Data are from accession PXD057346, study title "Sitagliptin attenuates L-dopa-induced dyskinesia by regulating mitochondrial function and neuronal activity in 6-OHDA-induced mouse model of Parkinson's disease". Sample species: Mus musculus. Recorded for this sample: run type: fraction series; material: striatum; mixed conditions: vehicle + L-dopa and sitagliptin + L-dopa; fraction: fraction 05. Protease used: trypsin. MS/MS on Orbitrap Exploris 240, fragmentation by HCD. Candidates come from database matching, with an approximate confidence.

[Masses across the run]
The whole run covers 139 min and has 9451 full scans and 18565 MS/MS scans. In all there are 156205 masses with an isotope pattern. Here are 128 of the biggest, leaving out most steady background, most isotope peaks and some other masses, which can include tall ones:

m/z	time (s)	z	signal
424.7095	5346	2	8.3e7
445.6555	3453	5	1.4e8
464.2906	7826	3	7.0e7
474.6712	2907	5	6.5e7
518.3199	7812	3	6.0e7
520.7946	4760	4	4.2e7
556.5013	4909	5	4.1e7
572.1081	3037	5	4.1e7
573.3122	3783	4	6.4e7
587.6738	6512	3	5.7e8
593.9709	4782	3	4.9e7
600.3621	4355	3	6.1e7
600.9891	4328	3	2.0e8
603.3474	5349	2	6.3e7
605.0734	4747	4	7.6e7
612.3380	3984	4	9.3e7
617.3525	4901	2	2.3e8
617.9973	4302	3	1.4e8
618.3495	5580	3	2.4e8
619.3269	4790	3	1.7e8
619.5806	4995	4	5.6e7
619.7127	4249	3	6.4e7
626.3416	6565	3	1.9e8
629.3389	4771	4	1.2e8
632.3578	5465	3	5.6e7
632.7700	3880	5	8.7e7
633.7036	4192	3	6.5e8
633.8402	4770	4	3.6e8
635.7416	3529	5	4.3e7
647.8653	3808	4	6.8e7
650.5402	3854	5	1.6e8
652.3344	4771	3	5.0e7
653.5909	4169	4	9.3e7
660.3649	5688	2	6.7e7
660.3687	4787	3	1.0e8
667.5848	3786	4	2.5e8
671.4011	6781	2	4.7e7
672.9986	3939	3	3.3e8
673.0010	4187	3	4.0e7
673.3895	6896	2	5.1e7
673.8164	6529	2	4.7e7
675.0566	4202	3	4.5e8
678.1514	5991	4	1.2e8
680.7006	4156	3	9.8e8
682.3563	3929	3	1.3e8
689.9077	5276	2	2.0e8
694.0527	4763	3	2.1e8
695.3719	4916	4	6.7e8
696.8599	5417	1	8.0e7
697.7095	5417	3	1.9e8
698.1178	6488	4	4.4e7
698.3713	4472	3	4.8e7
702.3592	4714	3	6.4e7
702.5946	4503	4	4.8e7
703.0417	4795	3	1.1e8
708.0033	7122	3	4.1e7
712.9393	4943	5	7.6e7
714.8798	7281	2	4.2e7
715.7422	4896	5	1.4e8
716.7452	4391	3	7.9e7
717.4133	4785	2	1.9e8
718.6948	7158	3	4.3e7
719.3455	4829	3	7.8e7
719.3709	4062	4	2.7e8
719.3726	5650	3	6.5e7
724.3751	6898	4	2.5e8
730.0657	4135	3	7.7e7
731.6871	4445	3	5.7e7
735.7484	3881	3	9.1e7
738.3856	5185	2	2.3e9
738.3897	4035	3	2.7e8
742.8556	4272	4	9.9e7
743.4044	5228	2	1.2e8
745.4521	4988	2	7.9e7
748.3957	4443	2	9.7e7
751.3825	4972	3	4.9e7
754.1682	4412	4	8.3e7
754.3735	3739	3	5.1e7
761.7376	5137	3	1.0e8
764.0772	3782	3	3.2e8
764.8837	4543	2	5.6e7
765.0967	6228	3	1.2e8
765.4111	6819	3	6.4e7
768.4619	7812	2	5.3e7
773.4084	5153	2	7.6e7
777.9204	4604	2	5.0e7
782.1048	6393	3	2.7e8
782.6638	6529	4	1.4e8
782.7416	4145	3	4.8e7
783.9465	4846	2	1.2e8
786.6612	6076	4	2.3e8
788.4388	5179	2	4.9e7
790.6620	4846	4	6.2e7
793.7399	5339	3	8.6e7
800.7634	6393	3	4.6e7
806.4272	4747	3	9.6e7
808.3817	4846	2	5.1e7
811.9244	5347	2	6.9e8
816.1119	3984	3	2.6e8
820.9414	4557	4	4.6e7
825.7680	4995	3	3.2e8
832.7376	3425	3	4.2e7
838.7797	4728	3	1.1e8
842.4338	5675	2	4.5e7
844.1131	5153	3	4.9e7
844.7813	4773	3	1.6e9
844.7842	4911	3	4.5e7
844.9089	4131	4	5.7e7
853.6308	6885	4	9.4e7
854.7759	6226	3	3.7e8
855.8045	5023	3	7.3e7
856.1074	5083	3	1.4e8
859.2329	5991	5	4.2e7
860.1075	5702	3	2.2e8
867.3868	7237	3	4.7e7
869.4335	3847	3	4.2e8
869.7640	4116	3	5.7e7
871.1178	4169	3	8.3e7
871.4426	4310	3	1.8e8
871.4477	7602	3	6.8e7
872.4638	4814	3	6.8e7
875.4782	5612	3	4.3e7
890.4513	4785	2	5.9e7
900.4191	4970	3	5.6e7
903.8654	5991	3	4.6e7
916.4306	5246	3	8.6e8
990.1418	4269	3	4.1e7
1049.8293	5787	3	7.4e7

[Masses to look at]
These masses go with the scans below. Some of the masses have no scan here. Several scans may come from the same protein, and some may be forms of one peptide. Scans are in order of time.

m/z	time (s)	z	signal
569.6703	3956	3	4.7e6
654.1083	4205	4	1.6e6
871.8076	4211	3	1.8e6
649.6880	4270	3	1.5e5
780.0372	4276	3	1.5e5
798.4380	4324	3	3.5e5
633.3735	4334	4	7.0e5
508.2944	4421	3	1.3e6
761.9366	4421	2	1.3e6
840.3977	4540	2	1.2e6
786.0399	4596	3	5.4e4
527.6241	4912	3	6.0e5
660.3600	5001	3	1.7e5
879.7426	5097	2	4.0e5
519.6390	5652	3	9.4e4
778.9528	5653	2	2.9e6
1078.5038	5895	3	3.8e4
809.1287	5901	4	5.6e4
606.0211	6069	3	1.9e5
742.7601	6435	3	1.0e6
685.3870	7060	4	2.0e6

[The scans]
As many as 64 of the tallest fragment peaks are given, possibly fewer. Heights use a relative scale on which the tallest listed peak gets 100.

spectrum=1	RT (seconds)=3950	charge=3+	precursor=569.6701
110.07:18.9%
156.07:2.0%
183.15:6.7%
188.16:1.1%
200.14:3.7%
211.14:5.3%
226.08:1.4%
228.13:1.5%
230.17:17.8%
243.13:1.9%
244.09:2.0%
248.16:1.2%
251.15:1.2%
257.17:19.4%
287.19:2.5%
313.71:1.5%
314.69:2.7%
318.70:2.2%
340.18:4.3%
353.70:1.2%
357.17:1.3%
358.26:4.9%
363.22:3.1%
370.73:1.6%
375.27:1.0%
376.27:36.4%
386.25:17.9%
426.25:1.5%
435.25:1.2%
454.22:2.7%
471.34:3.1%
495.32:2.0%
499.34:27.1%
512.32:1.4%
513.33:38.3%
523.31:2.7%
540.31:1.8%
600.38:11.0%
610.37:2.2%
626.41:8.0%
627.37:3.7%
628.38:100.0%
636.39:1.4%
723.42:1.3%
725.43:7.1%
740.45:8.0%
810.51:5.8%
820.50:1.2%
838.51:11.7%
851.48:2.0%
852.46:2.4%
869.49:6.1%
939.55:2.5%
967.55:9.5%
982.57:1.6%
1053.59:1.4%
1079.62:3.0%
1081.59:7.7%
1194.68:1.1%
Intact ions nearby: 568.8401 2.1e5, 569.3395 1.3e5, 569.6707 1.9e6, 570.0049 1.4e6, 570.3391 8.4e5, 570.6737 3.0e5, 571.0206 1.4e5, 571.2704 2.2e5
Annotated peaks:
y1+ +K[+229.1629]	376.27
y2+ +H	513.33
y2++	257.17
y3+ +L	626.41
y3++	313.71
y4+ +N	740.45
y4++	370.73
y5+ +E	869.49
y5++	435.25
y6+ +L	982.57
y7+ +P	1079.62
y7++	540.31
b1+ +[+229.1629]-G	287.19
b2+ +V	386.25
b3+ +L	499.34
b4+ +E	628.38
b5+ +P	725.43
b6+ +L	838.51
b7+ +E	967.55
b8+ +N	1081.59
b9+ +L	1194.68
y2-H2O+	495.32
y4-NH3+	723.42
y5-H2O+	851.48
y5-NH3+	852.46
y5-H2O++	426.25
b4-H2O+	610.37
b6-H2O+	820.50
a2+	358.26
a3+	471.34
a4+	600.38
a6+	810.51
a7+	939.55
a8+	1053.59
int PL-CO	183.15
int NL-CO	200.14
int PL	211.14
int EN-H2O	226.08
int NL	228.13
int LE	243.13
int EN	244.09
int LH	251.15
int LEP	340.18
int LEN	357.17
int PLEN	454.22
Imm-H	110.07
cleaved tag	230.17
ID: [+229.1629]-GVLEPLENLHK[+229.1629] - 0.99
From: Protein TANC2 (Tanc2, A2A690)

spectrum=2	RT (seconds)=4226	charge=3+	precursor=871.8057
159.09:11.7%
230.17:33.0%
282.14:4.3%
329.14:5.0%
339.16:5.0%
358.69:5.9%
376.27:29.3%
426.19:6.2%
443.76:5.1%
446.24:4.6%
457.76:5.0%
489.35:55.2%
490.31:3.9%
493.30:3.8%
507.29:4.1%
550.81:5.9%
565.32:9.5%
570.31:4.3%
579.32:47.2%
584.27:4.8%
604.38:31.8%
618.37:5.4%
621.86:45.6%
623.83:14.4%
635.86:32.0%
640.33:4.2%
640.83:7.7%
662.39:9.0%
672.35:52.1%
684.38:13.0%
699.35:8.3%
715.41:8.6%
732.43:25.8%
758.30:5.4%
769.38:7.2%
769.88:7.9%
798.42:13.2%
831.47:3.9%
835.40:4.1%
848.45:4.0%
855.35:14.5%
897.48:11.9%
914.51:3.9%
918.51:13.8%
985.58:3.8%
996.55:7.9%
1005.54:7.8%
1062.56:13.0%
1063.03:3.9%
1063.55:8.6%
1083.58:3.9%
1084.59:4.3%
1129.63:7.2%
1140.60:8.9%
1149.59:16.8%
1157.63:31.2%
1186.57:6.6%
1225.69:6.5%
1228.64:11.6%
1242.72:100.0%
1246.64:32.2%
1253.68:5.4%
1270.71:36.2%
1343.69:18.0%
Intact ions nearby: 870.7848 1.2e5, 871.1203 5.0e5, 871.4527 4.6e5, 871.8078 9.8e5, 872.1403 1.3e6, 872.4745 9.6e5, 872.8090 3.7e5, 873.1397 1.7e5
Annotated peaks:
y1+ +K[+229.1629]	376.27
y2+ +L	489.35
y3+ +D	604.38
y4+ +Q	732.43
y5+ +W	918.51
y6+ +S	1005.54
y7+ +G	1062.56
y8+ +S	1149.59
y9+ +P	1246.64
y9++	623.83
y10+ +P	1343.69
y10++	672.35
y18++	1084.59
b2+ +[+229.1629]-SE	446.24
b4++ +NR	358.69
b6+ +VV	914.51
b6++	457.76
b7++ +V	507.29
b8++ +S	550.81
b9+ +G	1157.63
b9++	579.32
b10+ +L	1270.71
b10++	635.86
b11++ +P	684.38
b15++	848.45
b18++ +WQD	1063.03
y4-NH3+	715.41
y9-H2O+	1228.64
b4-NH3+	699.35
b5-NH3+	798.42
b6-NH3+	897.48
b7-NH3+	996.55
b8-NH3+	1083.58
b9-NH3+	1140.60
b9-H2O++	570.31
b10-NH3+	1253.68
a9+	1129.63
a10+	1242.72
int PPS	282.14
int PSGS	329.14
int PPSG	339.16
int PPSGS	426.19
Imm-W	159.09
cleaved tag	230.17
ID: [+229.1629]-SENRVVVSGLPPSGSWQDLK[+229.1629] - 0.99
From: Serine/arginine-rich splicing factor 1 (Srsf1, Q6PDM2)

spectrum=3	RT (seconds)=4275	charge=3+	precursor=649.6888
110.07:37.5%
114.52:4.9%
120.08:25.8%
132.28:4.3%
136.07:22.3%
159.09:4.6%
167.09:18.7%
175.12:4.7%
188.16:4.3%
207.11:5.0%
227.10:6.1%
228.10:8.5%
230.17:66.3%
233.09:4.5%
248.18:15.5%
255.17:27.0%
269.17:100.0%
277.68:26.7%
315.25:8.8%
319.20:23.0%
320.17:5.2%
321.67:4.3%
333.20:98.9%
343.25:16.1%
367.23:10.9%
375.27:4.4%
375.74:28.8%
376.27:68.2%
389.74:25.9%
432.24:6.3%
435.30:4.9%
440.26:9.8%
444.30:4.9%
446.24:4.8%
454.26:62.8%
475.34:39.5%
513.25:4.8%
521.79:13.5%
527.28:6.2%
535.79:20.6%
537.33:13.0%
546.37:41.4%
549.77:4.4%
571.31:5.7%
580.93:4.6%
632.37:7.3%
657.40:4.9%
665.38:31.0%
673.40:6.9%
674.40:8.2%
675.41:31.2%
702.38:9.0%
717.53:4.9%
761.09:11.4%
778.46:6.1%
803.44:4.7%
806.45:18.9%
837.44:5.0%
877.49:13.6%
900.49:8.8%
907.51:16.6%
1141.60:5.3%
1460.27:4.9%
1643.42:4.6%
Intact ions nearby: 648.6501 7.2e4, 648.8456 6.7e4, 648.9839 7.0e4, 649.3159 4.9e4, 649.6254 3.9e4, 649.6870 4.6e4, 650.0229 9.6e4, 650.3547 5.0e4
Annotated peaks:
y1+ +K[+229.1629]	376.27
y2+ +V	475.34
y3+ +A	546.37
y4+ +E	675.41
y5+ +M	806.45
y6+ +A	877.49
b1+ +[+229.1629]-I	343.25
b2+ +H[+57.0215]	537.33
b2++	269.17
b3+ +Q	665.38
b3++	333.20
b4+ +I	778.46
b4++	389.74
b5+ +E	907.51
b5++	454.26
b6++ +Y	535.79
b7+ +A	1141.60
b7++	571.31
y4-H2O+	657.40
b6-NH3++	527.28
a1+	315.25
Imm-H	110.07
Imm-Y	136.07
cleaved tag	230.17
ID: [+229.1629]-IH[+57.0215]QIEYAMEAVK[+229.1629] - 0.90
From: Proteasome subunit alpha type-1 (Psma1, Q9R1P4)

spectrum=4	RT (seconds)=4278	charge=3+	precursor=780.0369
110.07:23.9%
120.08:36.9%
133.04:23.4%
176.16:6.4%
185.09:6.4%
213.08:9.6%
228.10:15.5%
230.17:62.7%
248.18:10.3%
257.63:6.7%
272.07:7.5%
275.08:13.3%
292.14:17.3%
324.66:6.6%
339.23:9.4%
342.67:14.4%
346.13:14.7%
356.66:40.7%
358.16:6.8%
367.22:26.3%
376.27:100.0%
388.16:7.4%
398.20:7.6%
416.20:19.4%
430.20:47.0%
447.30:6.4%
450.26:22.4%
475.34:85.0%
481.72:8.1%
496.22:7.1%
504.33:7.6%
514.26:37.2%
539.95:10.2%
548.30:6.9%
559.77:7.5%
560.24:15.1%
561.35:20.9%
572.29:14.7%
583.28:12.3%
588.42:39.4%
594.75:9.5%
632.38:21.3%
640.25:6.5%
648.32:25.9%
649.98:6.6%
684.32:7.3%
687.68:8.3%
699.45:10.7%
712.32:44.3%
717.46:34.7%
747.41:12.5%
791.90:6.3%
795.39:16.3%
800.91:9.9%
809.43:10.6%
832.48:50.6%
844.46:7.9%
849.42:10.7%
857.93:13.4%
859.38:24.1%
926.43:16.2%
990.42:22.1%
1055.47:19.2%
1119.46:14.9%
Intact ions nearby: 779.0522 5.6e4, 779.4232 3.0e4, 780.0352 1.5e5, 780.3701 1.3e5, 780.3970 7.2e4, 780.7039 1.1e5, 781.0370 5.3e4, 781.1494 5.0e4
Annotated peaks:
y1+ +K[+229.1629]	376.27
y2+ +V	475.34
y3+ +L	588.42
y4+ +E	717.46
y5+ +D	832.48
b1+ +[+229.1629]-H	367.22
b2+ +M[+15.9949]	514.26
b2++	257.63
b3+ +S[-18.0106]	583.28
b3++	292.14
b4+ +E	712.32
b4++	356.66
b5+ +F	859.38
b5++	430.20
b6+ +M	990.42
b7+ +E	1119.46
b7++	560.24
b8++ +C[+57.0215]	640.25
y4-H2O+	699.45
b2-CH4SO+	450.26
b4-CH4SO+	648.32
b5-CH4SO+	795.39
b6-CH4SO+	926.43
b7-CH4SO+	1055.47
a1+	339.23
a4+	684.32
int C[+57.0215]N	275.08
int S[-18.0106]EF	346.13
int LDE	358.16
int C[+57.0215]NL	388.16
Imm-H	110.07
Imm-F	120.08
Imm-C(cam)	133.04
cleaved tag	230.17
ID: [+229.1629]-HM[+15.9949]S[-18.0106]EFMEC[+57.0215]NLDELVK[+229.1629] - 0.85
From: Proteasome subunit alpha type-1 (Psma1, Q9R1P4)

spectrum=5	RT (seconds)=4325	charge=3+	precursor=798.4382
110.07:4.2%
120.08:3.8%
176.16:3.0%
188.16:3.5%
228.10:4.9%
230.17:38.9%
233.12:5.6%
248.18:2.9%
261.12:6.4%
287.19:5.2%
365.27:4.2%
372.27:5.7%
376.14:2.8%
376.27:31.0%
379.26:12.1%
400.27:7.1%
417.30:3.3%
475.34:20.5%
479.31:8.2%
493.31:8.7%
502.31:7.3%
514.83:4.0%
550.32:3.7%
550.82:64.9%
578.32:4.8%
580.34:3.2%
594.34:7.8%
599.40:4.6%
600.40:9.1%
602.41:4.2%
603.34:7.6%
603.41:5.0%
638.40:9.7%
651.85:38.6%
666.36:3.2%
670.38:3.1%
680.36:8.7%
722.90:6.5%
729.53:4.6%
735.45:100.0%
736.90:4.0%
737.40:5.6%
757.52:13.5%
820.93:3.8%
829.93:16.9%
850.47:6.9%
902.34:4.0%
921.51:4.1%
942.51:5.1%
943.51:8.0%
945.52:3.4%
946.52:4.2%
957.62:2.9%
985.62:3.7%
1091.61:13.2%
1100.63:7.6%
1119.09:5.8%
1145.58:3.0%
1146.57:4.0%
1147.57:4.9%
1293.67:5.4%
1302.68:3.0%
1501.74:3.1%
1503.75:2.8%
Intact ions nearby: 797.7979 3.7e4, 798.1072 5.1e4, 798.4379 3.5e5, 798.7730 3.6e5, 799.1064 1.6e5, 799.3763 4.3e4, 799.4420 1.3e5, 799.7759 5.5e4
Annotated peaks: nothing assigned
ID: no reliable match

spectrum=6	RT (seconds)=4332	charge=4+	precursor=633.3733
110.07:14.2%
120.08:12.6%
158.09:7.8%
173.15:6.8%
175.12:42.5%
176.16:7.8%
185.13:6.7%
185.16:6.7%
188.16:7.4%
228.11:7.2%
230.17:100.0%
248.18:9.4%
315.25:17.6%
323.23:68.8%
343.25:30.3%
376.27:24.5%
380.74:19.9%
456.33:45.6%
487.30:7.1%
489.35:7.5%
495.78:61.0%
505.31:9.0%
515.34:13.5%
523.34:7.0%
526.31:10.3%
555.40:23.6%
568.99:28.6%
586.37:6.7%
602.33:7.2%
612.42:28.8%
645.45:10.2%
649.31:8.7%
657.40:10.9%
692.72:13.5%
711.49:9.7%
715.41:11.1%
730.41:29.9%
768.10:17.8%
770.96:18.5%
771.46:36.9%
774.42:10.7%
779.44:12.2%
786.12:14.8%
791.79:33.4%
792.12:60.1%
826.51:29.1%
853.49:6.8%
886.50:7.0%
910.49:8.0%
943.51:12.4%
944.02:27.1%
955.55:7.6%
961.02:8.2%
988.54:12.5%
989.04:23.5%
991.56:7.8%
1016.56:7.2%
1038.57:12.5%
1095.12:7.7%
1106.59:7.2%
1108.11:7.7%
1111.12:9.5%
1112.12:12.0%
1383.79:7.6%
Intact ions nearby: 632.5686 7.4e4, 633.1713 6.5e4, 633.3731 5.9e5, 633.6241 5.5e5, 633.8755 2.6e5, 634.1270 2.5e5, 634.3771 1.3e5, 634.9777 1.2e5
Annotated peaks:
y1+ +R	175.12
y3+ +IK[+229.1629]	645.45
y3++	323.23
y4++ +D	380.74
y6++ +TE	495.78
y10+++	568.99
y11++ +D	910.49
y13++ +GV	988.54
b1+ +[+229.1629]-L	343.25
b2+ +L	456.33
b3+ +V	555.40
b4+ +G	612.42
b5+ +V	711.49
b6+ +D	826.51
b7+ +E	955.55
b10++ +K[+229.1629]LN[+0.9840]	770.96
b13++ +TED	943.51
y1-NH3+	158.09
y2-NH3+	515.34
a1+	315.25
int EK[+229.1629]	487.30
int K[+229.1629]LN[+0.9840]	586.37
int DEK[+229.1629]	602.33
int DEK[+229.1629]L	715.41
cleaved tag	230.17
b13++ 13C	944.02
y13++ 13C	989.04
ID: [+229.1629]-LLVGVDEK[+229.1629]LN[+0.9840]TEDIK[+229.1629]R - 0.98
From: ATP-citrate synthase (Acly, Q91V92)

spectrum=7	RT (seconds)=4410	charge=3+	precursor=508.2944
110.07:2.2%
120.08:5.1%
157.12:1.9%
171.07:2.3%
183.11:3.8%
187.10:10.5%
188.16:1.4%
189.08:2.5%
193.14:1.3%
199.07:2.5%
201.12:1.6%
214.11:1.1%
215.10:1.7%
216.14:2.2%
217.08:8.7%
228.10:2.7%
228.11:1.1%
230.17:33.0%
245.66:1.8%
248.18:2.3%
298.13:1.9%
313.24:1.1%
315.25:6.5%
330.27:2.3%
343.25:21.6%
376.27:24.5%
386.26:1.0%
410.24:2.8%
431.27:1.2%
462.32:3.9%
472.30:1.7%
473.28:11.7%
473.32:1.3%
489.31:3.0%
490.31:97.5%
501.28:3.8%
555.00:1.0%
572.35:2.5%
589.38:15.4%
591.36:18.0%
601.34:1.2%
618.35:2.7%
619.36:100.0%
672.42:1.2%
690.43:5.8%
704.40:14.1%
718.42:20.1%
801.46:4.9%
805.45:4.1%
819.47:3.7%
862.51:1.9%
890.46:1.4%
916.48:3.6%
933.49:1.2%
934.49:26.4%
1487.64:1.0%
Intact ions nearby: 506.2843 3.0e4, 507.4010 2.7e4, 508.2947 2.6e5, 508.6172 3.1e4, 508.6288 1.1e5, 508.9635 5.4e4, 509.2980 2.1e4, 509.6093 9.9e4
Annotated peaks:
y1+ +K[+229.1629]	376.27
y2+ +N	490.31
y2++	245.66
y3+ +V	589.38
y4+ +D	704.40
y5+ +T	805.45
b1+ +[+229.1629]-L	343.25
b3+ +FE	619.36
b4+ +V	718.42
b5+ +T	819.47
b6+ +D	934.49
y2-NH3+	473.28
y3-NH3+	572.35
b2-H2O+	472.30
b3-H2O+	601.34
b5-H2O+	801.46
b6-H2O+	916.48
a1+	315.25
a2+	462.32
a3+	591.36
a4+	690.43
int VT-H2O	183.11
int DV-CO	187.10
int TD-CO	189.08
int TD-H2O	199.07
int VT	201.12
int VN	214.11
int DV	215.10
int TD	217.08
Imm-F	120.08
cleaved tag	230.17
ID: [+229.1629]-LFEVTDVNK[+229.1629] - 0.99
From: IQ motif and SEC7 domain-containing protein 3 (Iqsec3, Q3TES0)

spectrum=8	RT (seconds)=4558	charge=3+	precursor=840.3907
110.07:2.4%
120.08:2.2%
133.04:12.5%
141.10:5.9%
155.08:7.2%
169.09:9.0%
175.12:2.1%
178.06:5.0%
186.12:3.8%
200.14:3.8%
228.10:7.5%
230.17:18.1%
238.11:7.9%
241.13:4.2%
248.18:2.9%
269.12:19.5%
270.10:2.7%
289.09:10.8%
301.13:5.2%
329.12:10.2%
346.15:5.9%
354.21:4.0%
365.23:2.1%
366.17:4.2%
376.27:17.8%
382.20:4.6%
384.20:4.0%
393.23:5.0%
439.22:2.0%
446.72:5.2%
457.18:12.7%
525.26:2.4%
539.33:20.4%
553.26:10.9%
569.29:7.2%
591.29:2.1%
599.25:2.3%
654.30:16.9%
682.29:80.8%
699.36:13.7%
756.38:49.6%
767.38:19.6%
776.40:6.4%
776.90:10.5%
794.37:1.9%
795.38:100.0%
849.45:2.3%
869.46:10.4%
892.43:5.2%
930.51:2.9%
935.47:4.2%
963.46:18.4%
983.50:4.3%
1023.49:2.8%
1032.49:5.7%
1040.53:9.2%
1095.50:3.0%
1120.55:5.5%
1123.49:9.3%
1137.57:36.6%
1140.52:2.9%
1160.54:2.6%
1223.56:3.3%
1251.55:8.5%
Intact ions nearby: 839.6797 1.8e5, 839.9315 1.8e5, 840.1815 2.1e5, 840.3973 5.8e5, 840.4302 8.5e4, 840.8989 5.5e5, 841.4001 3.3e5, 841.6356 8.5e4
Annotated peaks:
y1+ +K[+229.1629]	376.27
y2+ +Y	539.33
y3+ +C[+57.0215]	699.36
y4+ +G	756.38
y5+ +L	869.46
y6+ +N	983.50
y7+ +G	1040.53
y8+ +P	1137.57
y8++	569.29
b1+ +[+229.1629]-Y	393.23
b2+ +C[+57.0215]	553.26
b3+ +E	682.29
b4+ +I	795.38
b5+ +P	892.43
b6+ +A	963.46
b7+ +C[+57.0215]	1123.49
b8+ +Q	1251.55
y7-NH3+	1023.49
y8-NH3+	1120.55
a1+	365.23
a2+	525.26
a3+	654.30
a4+	767.38
a6+	935.47
a7+	1095.50
a8+	1223.56
int PA-CO	141.10
int PG	155.08
int PA	169.09
int PGN	269.12
int C[+57.0215]Q	289.09
int PAC[+57.0215]	329.12
int PGNL	382.20
int PGNLG	439.22
int PAC[+57.0215]Q	457.18
int PGNLGC[+57.0215]	599.25
Imm-C(cam)	133.04
cleaved tag	230.17
ID: [+229.1629]-YC[+57.0215]EIPAC[+57.0215]QMPGNLGC[+57.0215]YK[+229.1629] - 0.99
From: Kremen protein 1 (Kremen1, Q99N43)

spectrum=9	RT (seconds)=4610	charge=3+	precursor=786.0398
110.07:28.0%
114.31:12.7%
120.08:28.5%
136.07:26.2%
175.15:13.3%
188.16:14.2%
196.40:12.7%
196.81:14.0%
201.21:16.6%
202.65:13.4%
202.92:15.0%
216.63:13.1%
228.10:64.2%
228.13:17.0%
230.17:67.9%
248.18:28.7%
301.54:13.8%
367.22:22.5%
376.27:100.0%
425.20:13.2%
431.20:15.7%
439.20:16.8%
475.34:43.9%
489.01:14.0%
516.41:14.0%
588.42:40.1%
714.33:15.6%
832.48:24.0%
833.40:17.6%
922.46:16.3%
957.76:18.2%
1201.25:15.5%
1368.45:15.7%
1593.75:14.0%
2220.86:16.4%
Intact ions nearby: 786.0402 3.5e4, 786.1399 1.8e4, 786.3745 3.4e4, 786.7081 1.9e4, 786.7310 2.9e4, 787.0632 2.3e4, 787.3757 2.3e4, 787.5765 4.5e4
Against scan 4, this peptide measures about 18.01 Da heavier. The peaks in common include that scan's b1+, y1+, y2+, y3+ and y5+.
Annotated peaks:
y1+ +K[+229.1629]	376.27
y2+ +V	475.34
y3+ +L	588.42
y5+ +DE	832.48
b1+ +[+229.1629]-H	367.22
b4+ +MSE	714.33
b5++ +F	431.20
Imm-H	110.07
Imm-F	120.08
cleaved tag	230.17
ID: [+229.1629]-HMSEFM[+15.9949]EC[+57.0215]NLDELVK[+229.1629] - 0.90
From: Proteasome subunit alpha type-1 (Psma1, Q9R1P4)

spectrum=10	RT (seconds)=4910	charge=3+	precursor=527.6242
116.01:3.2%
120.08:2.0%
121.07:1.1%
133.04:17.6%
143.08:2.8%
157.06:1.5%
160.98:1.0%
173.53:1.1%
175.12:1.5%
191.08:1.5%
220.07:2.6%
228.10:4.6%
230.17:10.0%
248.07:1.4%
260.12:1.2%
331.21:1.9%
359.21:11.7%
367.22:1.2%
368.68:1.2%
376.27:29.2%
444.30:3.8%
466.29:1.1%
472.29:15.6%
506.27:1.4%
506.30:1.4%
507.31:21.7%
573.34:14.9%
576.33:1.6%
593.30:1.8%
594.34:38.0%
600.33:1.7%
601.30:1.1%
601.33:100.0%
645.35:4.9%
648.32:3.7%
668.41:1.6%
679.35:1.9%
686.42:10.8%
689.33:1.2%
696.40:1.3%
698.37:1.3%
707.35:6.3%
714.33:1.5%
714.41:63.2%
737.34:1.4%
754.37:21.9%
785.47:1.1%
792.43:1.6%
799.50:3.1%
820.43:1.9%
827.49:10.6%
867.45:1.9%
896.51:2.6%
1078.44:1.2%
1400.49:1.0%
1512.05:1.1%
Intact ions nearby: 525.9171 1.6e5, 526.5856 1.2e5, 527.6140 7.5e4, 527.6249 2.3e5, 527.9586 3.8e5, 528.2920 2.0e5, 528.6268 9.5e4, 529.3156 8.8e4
Annotated peaks:
y1+ +K[+229.1629]	376.27
y2+ +M	507.31
y3+ +S	594.34
y4+ +C[+57.0215]	754.37
y5+ +L	867.45
b1+ +[+229.1629]-E	359.21
b2+ +L	472.29
b3+ +E	601.33
b4+ +L	714.41
b5+ +L	827.49
y3-H2O+	576.33
y4-NH3+	737.34
y4-H2O++	368.68
b4-H2O+	696.40
a1+	331.21
a2+	444.30
a3+	573.34
a4+	686.42
a5+	799.50
int C[+57.0215]S-CO	220.07
int C[+57.0215]S	248.07
Imm-C(cam)	133.04
cleaved tag	230.17
ID: [+229.1629]-ELELLC[+57.0215]SMK[+229.1629] - 0.99
From: HECT domain E3 ubiquitin protein ligase 4 (Hectd4, E9Q2E4)

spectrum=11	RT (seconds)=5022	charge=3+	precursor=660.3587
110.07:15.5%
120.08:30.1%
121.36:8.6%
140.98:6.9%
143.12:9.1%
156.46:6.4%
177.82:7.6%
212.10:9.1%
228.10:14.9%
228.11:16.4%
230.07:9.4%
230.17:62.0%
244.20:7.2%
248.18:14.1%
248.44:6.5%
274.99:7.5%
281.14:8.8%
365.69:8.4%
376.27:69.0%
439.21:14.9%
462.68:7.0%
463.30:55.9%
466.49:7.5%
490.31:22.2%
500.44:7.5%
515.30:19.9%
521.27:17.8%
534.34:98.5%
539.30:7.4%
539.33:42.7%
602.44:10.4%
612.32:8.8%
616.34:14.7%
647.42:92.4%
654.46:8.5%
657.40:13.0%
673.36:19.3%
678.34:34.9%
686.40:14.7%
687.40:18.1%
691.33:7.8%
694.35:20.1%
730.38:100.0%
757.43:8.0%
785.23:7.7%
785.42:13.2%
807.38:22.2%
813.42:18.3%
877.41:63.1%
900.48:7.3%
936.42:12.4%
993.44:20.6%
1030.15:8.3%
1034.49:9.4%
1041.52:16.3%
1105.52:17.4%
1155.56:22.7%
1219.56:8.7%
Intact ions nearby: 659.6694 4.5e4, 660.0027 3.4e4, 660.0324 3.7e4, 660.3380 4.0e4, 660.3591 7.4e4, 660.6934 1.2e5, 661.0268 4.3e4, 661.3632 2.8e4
Annotated peaks:
y1+ +K[+229.1629]	376.27
y2+ +S	463.30
y3+ +A	534.34
y4+ +L	647.42
b3+ +[+229.1629]-IGN[+0.9840]	515.30
b4+ +T	616.34
b5+ +G	673.36
b6+ +G	730.38
b7+ +M[+15.9949]	877.41
b9+ +LD	1105.52
b10+ +N	1219.56
b7-CH4SO+	813.42
b9-CH4SO+	1041.52
b10-CH4SO+	1155.56
int DN	230.07
cleaved tag	230.17
ID: [+229.1629]-IGN[+0.9840]TGGM[+15.9949]LDNILASK[+229.1629] - 0.95
From: ATP-citrate synthase (Acly, Q91V92)

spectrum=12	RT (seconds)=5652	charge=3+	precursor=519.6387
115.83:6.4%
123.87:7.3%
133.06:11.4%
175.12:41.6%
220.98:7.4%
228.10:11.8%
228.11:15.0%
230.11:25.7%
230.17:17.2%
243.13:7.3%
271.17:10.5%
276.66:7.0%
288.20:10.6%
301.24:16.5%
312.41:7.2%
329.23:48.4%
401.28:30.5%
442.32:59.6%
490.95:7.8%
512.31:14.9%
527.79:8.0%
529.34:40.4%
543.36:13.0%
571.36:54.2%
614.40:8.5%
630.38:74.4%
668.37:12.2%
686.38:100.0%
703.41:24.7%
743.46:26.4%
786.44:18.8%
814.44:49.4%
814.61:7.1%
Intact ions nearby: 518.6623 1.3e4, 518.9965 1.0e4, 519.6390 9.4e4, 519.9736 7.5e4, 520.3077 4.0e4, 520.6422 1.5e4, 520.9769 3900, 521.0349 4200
Annotated peaks:
y1+ +R	175.12
y2+ +L	288.20
y3+ +I	401.28
y4+ +Q	529.34
y5+ +T	630.38
y6+ +L	743.46
b1+ +[+229.1629]-V	329.23
b2+ +L	442.32
b3+ +E	571.36
b4+ +D	686.38
b5+ +Q	814.44
y2-NH3+	271.17
y4-NH3+	512.31
b4-H2O+	668.37
a1+	301.24
a3+	543.36
a5+	786.44
int TQ	230.11
int LE	243.13
cleaved tag	230.17
ID: [+229.1629]-VLEDQLTQILR - 0.99
From: HECT domain E3 ubiquitin protein ligase 4 (Hectd4, E9Q2E4)

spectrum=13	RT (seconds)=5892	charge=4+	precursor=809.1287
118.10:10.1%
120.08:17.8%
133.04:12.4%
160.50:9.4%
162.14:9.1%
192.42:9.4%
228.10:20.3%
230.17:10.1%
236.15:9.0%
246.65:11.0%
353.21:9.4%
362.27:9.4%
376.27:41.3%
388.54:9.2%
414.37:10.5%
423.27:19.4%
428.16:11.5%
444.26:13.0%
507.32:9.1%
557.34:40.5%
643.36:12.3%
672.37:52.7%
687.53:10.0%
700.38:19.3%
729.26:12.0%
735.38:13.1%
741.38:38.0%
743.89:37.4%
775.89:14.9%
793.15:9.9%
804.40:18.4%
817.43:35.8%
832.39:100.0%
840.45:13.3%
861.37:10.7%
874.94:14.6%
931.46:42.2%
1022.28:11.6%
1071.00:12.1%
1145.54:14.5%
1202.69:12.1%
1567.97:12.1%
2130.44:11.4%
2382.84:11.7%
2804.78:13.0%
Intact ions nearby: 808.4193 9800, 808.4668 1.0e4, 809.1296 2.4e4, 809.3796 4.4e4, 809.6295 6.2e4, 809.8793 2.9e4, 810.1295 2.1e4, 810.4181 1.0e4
Annotated peaks:
y1+ +K[+229.1629]	376.27
y5++	423.27
y11++	775.89
b2+ +[+229.1629]-DV	444.26
b3+ +L	557.34
b4+ +D	672.37
b5+ +C[+57.0215]	832.39
b6+ +V	931.46
b8+ +VD	1145.54
y11-CH4SO++	743.89
a5+	804.40
Imm-F	120.08
Imm-C(cam)	133.04
cleaved tag	230.17
ID: [+229.1629]-DVLDC[+57.0215]VVDEM[+15.9949]DFSNM[+15.9949]ELDEALRK[+229.1629] - 0.90
From: IQ motif and SEC7 domain-containing protein 3 (Iqsec3, Q3TES0)

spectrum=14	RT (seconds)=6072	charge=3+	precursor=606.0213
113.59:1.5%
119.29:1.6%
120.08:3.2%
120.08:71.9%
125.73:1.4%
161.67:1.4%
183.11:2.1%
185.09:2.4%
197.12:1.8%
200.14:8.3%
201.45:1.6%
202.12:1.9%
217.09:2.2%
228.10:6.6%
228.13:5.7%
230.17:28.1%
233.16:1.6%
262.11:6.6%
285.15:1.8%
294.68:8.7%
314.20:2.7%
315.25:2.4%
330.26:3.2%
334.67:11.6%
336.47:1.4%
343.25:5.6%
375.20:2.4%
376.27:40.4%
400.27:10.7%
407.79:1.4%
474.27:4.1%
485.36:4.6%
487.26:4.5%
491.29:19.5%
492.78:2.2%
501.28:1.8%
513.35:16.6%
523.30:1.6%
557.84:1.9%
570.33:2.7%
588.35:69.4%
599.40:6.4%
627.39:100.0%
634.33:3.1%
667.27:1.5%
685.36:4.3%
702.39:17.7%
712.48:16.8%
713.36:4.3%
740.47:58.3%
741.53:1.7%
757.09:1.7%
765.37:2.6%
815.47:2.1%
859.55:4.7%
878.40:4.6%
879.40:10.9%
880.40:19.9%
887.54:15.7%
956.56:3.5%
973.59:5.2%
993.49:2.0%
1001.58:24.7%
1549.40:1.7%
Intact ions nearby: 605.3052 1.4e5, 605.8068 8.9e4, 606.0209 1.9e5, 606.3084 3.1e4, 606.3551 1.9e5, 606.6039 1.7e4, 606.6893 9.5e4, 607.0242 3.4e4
Annotated peaks:
y1+ +K[+229.1629]	376.27
y2+ +D	491.29
y3+ +P	588.35
y3++	294.68
y4+ +N	702.39
y5+ +I	815.47
b1+ +[+229.1629]-I	343.25
b2+ +G	400.27
b3+ +L	513.35
b4+ +N	627.39
b5+ +L	740.47
b6+ +F	887.54
b7+ +N	1001.58
y2-NH3+	474.27
y3-H2O+	570.33
y4-NH3+	685.36
a1+	315.25
a3+	485.36
a4+	599.40
a5+	712.48
a6+	859.55
a7+	973.59
int LN-CO	200.14
int LN	228.13
int FN	262.11
int GLN	285.15
int NLF	375.20
Imm-F	120.08
cleaved tag	230.17
ID: [+229.1629]-IGLNLFNINPDK[+229.1629] - 0.99
From: IQ motif and SEC7 domain-containing protein 3 (Iqsec3, Q3TES0)

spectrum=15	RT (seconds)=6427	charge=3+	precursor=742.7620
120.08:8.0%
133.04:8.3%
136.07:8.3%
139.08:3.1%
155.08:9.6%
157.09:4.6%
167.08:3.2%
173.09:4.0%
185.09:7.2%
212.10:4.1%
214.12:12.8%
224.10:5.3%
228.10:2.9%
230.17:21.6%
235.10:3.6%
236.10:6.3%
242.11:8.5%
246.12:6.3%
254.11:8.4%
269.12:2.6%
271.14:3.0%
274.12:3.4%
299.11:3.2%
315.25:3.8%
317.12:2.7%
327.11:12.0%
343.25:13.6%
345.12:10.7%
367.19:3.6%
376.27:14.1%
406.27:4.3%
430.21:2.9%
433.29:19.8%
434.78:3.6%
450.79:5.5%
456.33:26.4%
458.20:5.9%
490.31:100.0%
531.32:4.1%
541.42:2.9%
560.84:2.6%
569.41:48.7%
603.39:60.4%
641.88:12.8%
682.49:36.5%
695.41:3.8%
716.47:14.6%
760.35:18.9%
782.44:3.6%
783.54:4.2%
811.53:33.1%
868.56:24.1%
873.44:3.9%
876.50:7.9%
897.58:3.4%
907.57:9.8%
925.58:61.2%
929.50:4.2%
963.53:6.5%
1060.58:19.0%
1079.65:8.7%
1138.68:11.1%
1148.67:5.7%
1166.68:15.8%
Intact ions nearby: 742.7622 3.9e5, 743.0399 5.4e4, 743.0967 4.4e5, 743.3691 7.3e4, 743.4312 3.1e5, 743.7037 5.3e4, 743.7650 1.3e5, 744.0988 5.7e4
Annotated peaks:
y1+ +K[+229.1629]	376.27
y2+ +G	433.29
y3+ +G	490.31
y4+ +L	603.39
y5+ +L	716.47
y6+ +C[+57.0215]	876.50
y7+ +S	963.53
y8+ +P	1060.58
b1+ +[+229.1629]-L	343.25
b2+ +L	456.33
b3+ +L	569.41
b4+ +L	682.49
b5+ +E	811.53
b6+ +G	868.56
b7+ +G	925.58
b9+ +PG	1079.65
b10+ +S	1166.68
b7-H2O+	907.57
b10-H2O+	1148.67
a1+	315.25
a3+	541.42
a5+	783.54
a7+	897.58
a10+	1138.68
int GP	155.08
int SP-CO	157.09
int SP-H2O	167.08
int SP	185.09
int GGP	212.10
int PGS-H2O	224.10
int PGS	242.11
int C[+57.0215]L-CO	246.12
int GGPG	269.12
int C[+57.0215]L	274.12
int PSC[+57.0215]-H2O	327.11
int PSC[+57.0215]	345.12
int PSC[+57.0215]L	458.20
Imm-C(cam)	133.04
cleaved tag	230.17
ID: [+229.1629]-LLLLEGGPGSPSC[+57.0215]LLGGK[+229.1629] - 0.99
From: HECT domain E3 ubiquitin protein ligase 4 (Hectd4, E9Q2E4)

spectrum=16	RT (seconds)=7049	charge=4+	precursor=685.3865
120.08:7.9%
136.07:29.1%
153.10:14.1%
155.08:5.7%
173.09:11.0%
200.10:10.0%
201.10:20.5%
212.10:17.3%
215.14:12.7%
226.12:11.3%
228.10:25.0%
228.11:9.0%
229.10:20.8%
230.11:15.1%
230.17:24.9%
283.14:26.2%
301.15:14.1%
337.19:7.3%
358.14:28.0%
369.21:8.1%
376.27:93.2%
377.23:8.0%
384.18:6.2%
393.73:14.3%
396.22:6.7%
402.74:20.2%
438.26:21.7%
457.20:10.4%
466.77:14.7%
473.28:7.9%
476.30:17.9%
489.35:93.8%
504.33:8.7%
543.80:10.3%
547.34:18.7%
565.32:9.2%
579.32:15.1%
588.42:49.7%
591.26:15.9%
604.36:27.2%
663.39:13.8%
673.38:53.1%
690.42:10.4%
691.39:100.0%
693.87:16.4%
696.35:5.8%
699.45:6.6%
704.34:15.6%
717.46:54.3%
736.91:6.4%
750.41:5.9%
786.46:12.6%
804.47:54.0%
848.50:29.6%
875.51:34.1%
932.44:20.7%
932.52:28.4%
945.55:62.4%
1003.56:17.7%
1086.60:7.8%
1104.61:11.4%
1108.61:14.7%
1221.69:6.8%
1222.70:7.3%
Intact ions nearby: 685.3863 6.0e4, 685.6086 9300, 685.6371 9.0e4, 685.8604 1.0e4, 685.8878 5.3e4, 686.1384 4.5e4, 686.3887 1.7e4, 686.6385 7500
Annotated peaks:
y1+ +K[+229.1629]	376.27
y2+ +L	489.35
y3+ +V	588.42
y4+ +E	717.46
y5+ +M	848.50
y6+ +P	945.55
y6++	473.28
y7+ +Y	1108.61
y8+ +I	1221.69
b1+ +[+229.1629]-F	377.23
b2+ +V	476.30
b3+ +A	547.34
b4+ +G	604.36
b5+ +S	691.39
b6+ +L	804.47
b7+ +A	875.51
b8+ +G	932.52
b9+ +A	1003.56
b10+ +T	1104.61
y4-H2O+	699.45
b5-H2O+	673.38
b6-H2O+	786.46
b10-H2O+	1086.60
a5+	663.39
int AT-H2O	155.08
int AT	173.09
int AQ	200.10
int PM-CO	201.10
int QT-H2O	212.10
int TI	215.14
int PM	229.10
int QT	230.11
int TAQ-H2O	283.14
int TAQ	301.15
int PME	358.14
int PMEV	457.20
Imm-F	120.08
Imm-Y	136.07
cleaved tag	230.17
y8+ 13C	1222.70
ID: [+229.1629]-FVAGSLAGATAQTIIYPMEVLK[+229.1629] - 0.99
From: Mitochondrial adenyl nucleotide antiporter SLC25A23 (Slc25a23, Q6GQS1)

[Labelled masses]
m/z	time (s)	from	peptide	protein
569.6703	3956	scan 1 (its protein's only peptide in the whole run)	[+229.1629]-GVLEPLENLHK[+229.1629]	Tanc2 (rests on one peptide)
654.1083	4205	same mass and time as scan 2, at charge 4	[+229.1629]-SENRVVVSGLPPSGSWQDLK[+229.1629]	Srsf1
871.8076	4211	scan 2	[+229.1629]-SENRVVVSGLPPSGSWQDLK[+229.1629]	Srsf1
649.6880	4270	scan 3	[+229.1629]-IH[+57.0215]QIEYAMEAVK[+229.1629]	Psma1
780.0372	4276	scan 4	[+229.1629]-HM[+15.9949]S[-18.0106]EFMEC[+57.0215]NLDELVK[+229.1629]	Psma1
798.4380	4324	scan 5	unlabelled	-
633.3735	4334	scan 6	[+229.1629]-LLVGVDEK[+229.1629]LN[+0.9840]TEDIK[+229.1629]R	Acly
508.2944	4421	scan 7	[+229.1629]-LFEVTDVNK[+229.1629]	Iqsec3
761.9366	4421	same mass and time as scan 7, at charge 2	[+229.1629]-LFEVTDVNK[+229.1629]	Iqsec3
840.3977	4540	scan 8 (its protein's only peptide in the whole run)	[+229.1629]-YC[+57.0215]EIPAC[+57.0215]QMPGNLGC[+57.0215]YK[+229.1629]	Kremen1 (rests on one peptide)
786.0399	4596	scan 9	[+229.1629]-HMSEFM[+15.9949]EC[+57.0215]NLDELVK[+229.1629]	Psma1
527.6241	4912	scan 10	[+229.1629]-ELELLC[+57.0215]SMK[+229.1629]	Hectd4
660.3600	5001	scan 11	[+229.1629]-IGN[+0.9840]TGGM[+15.9949]LDNILASK[+229.1629]	Acly
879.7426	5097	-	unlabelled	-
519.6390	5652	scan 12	[+229.1629]-VLEDQLTQILR	Hectd4
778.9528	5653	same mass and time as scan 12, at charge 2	[+229.1629]-VLEDQLTQILR	Hectd4
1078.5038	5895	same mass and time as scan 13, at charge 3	[+229.1629]-DVLDC[+57.0215]VVDEM[+15.9949]DFSNM[+15.9949]ELDEALRK[+229.1629]	Iqsec3
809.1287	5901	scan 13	[+229.1629]-DVLDC[+57.0215]VVDEM[+15.9949]DFSNM[+15.9949]ELDEALRK[+229.1629]	Iqsec3
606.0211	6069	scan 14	[+229.1629]-IGLNLFNINPDK[+229.1629]	Iqsec3
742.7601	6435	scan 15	[+229.1629]-LLLLEGGPGSPSC[+57.0215]LLGGK[+229.1629]	Hectd4
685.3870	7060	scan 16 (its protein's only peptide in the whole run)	[+229.1629]-FVAGSLAGATAQTIIYPMEVLK[+229.1629]	Slc25a23 (rests on one peptide)

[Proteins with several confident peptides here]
- Scans 3, 4 and 9: 2 peptides of Proteasome subunit alpha type-1 (Psma1, Q9R1P4). These scans cover residues 19-30 and 175-189 of its 263 residues.
- Scans 6 and 11: 2 peptides of ATP-citrate synthase (Acly, Q91V92). These scans cover residues 152-167 and 626-640 of its 1091 residues.
- Scans 7, 13 and 14: 3 peptides of IQ motif and SEC7 domain-containing protein 3 (Iqsec3, Q3TES0). These scans cover residues 661-672, 719-741 and 880-888 of its 1195 residues.
- Scans 10, 12 and 15: 3 peptides of HECT domain E3 ubiquitin protein ligase 4 (Hectd4, E9Q2E4). These scans cover residues 266-283, 1422-1430 and 3731-3741 of its 4418 residues.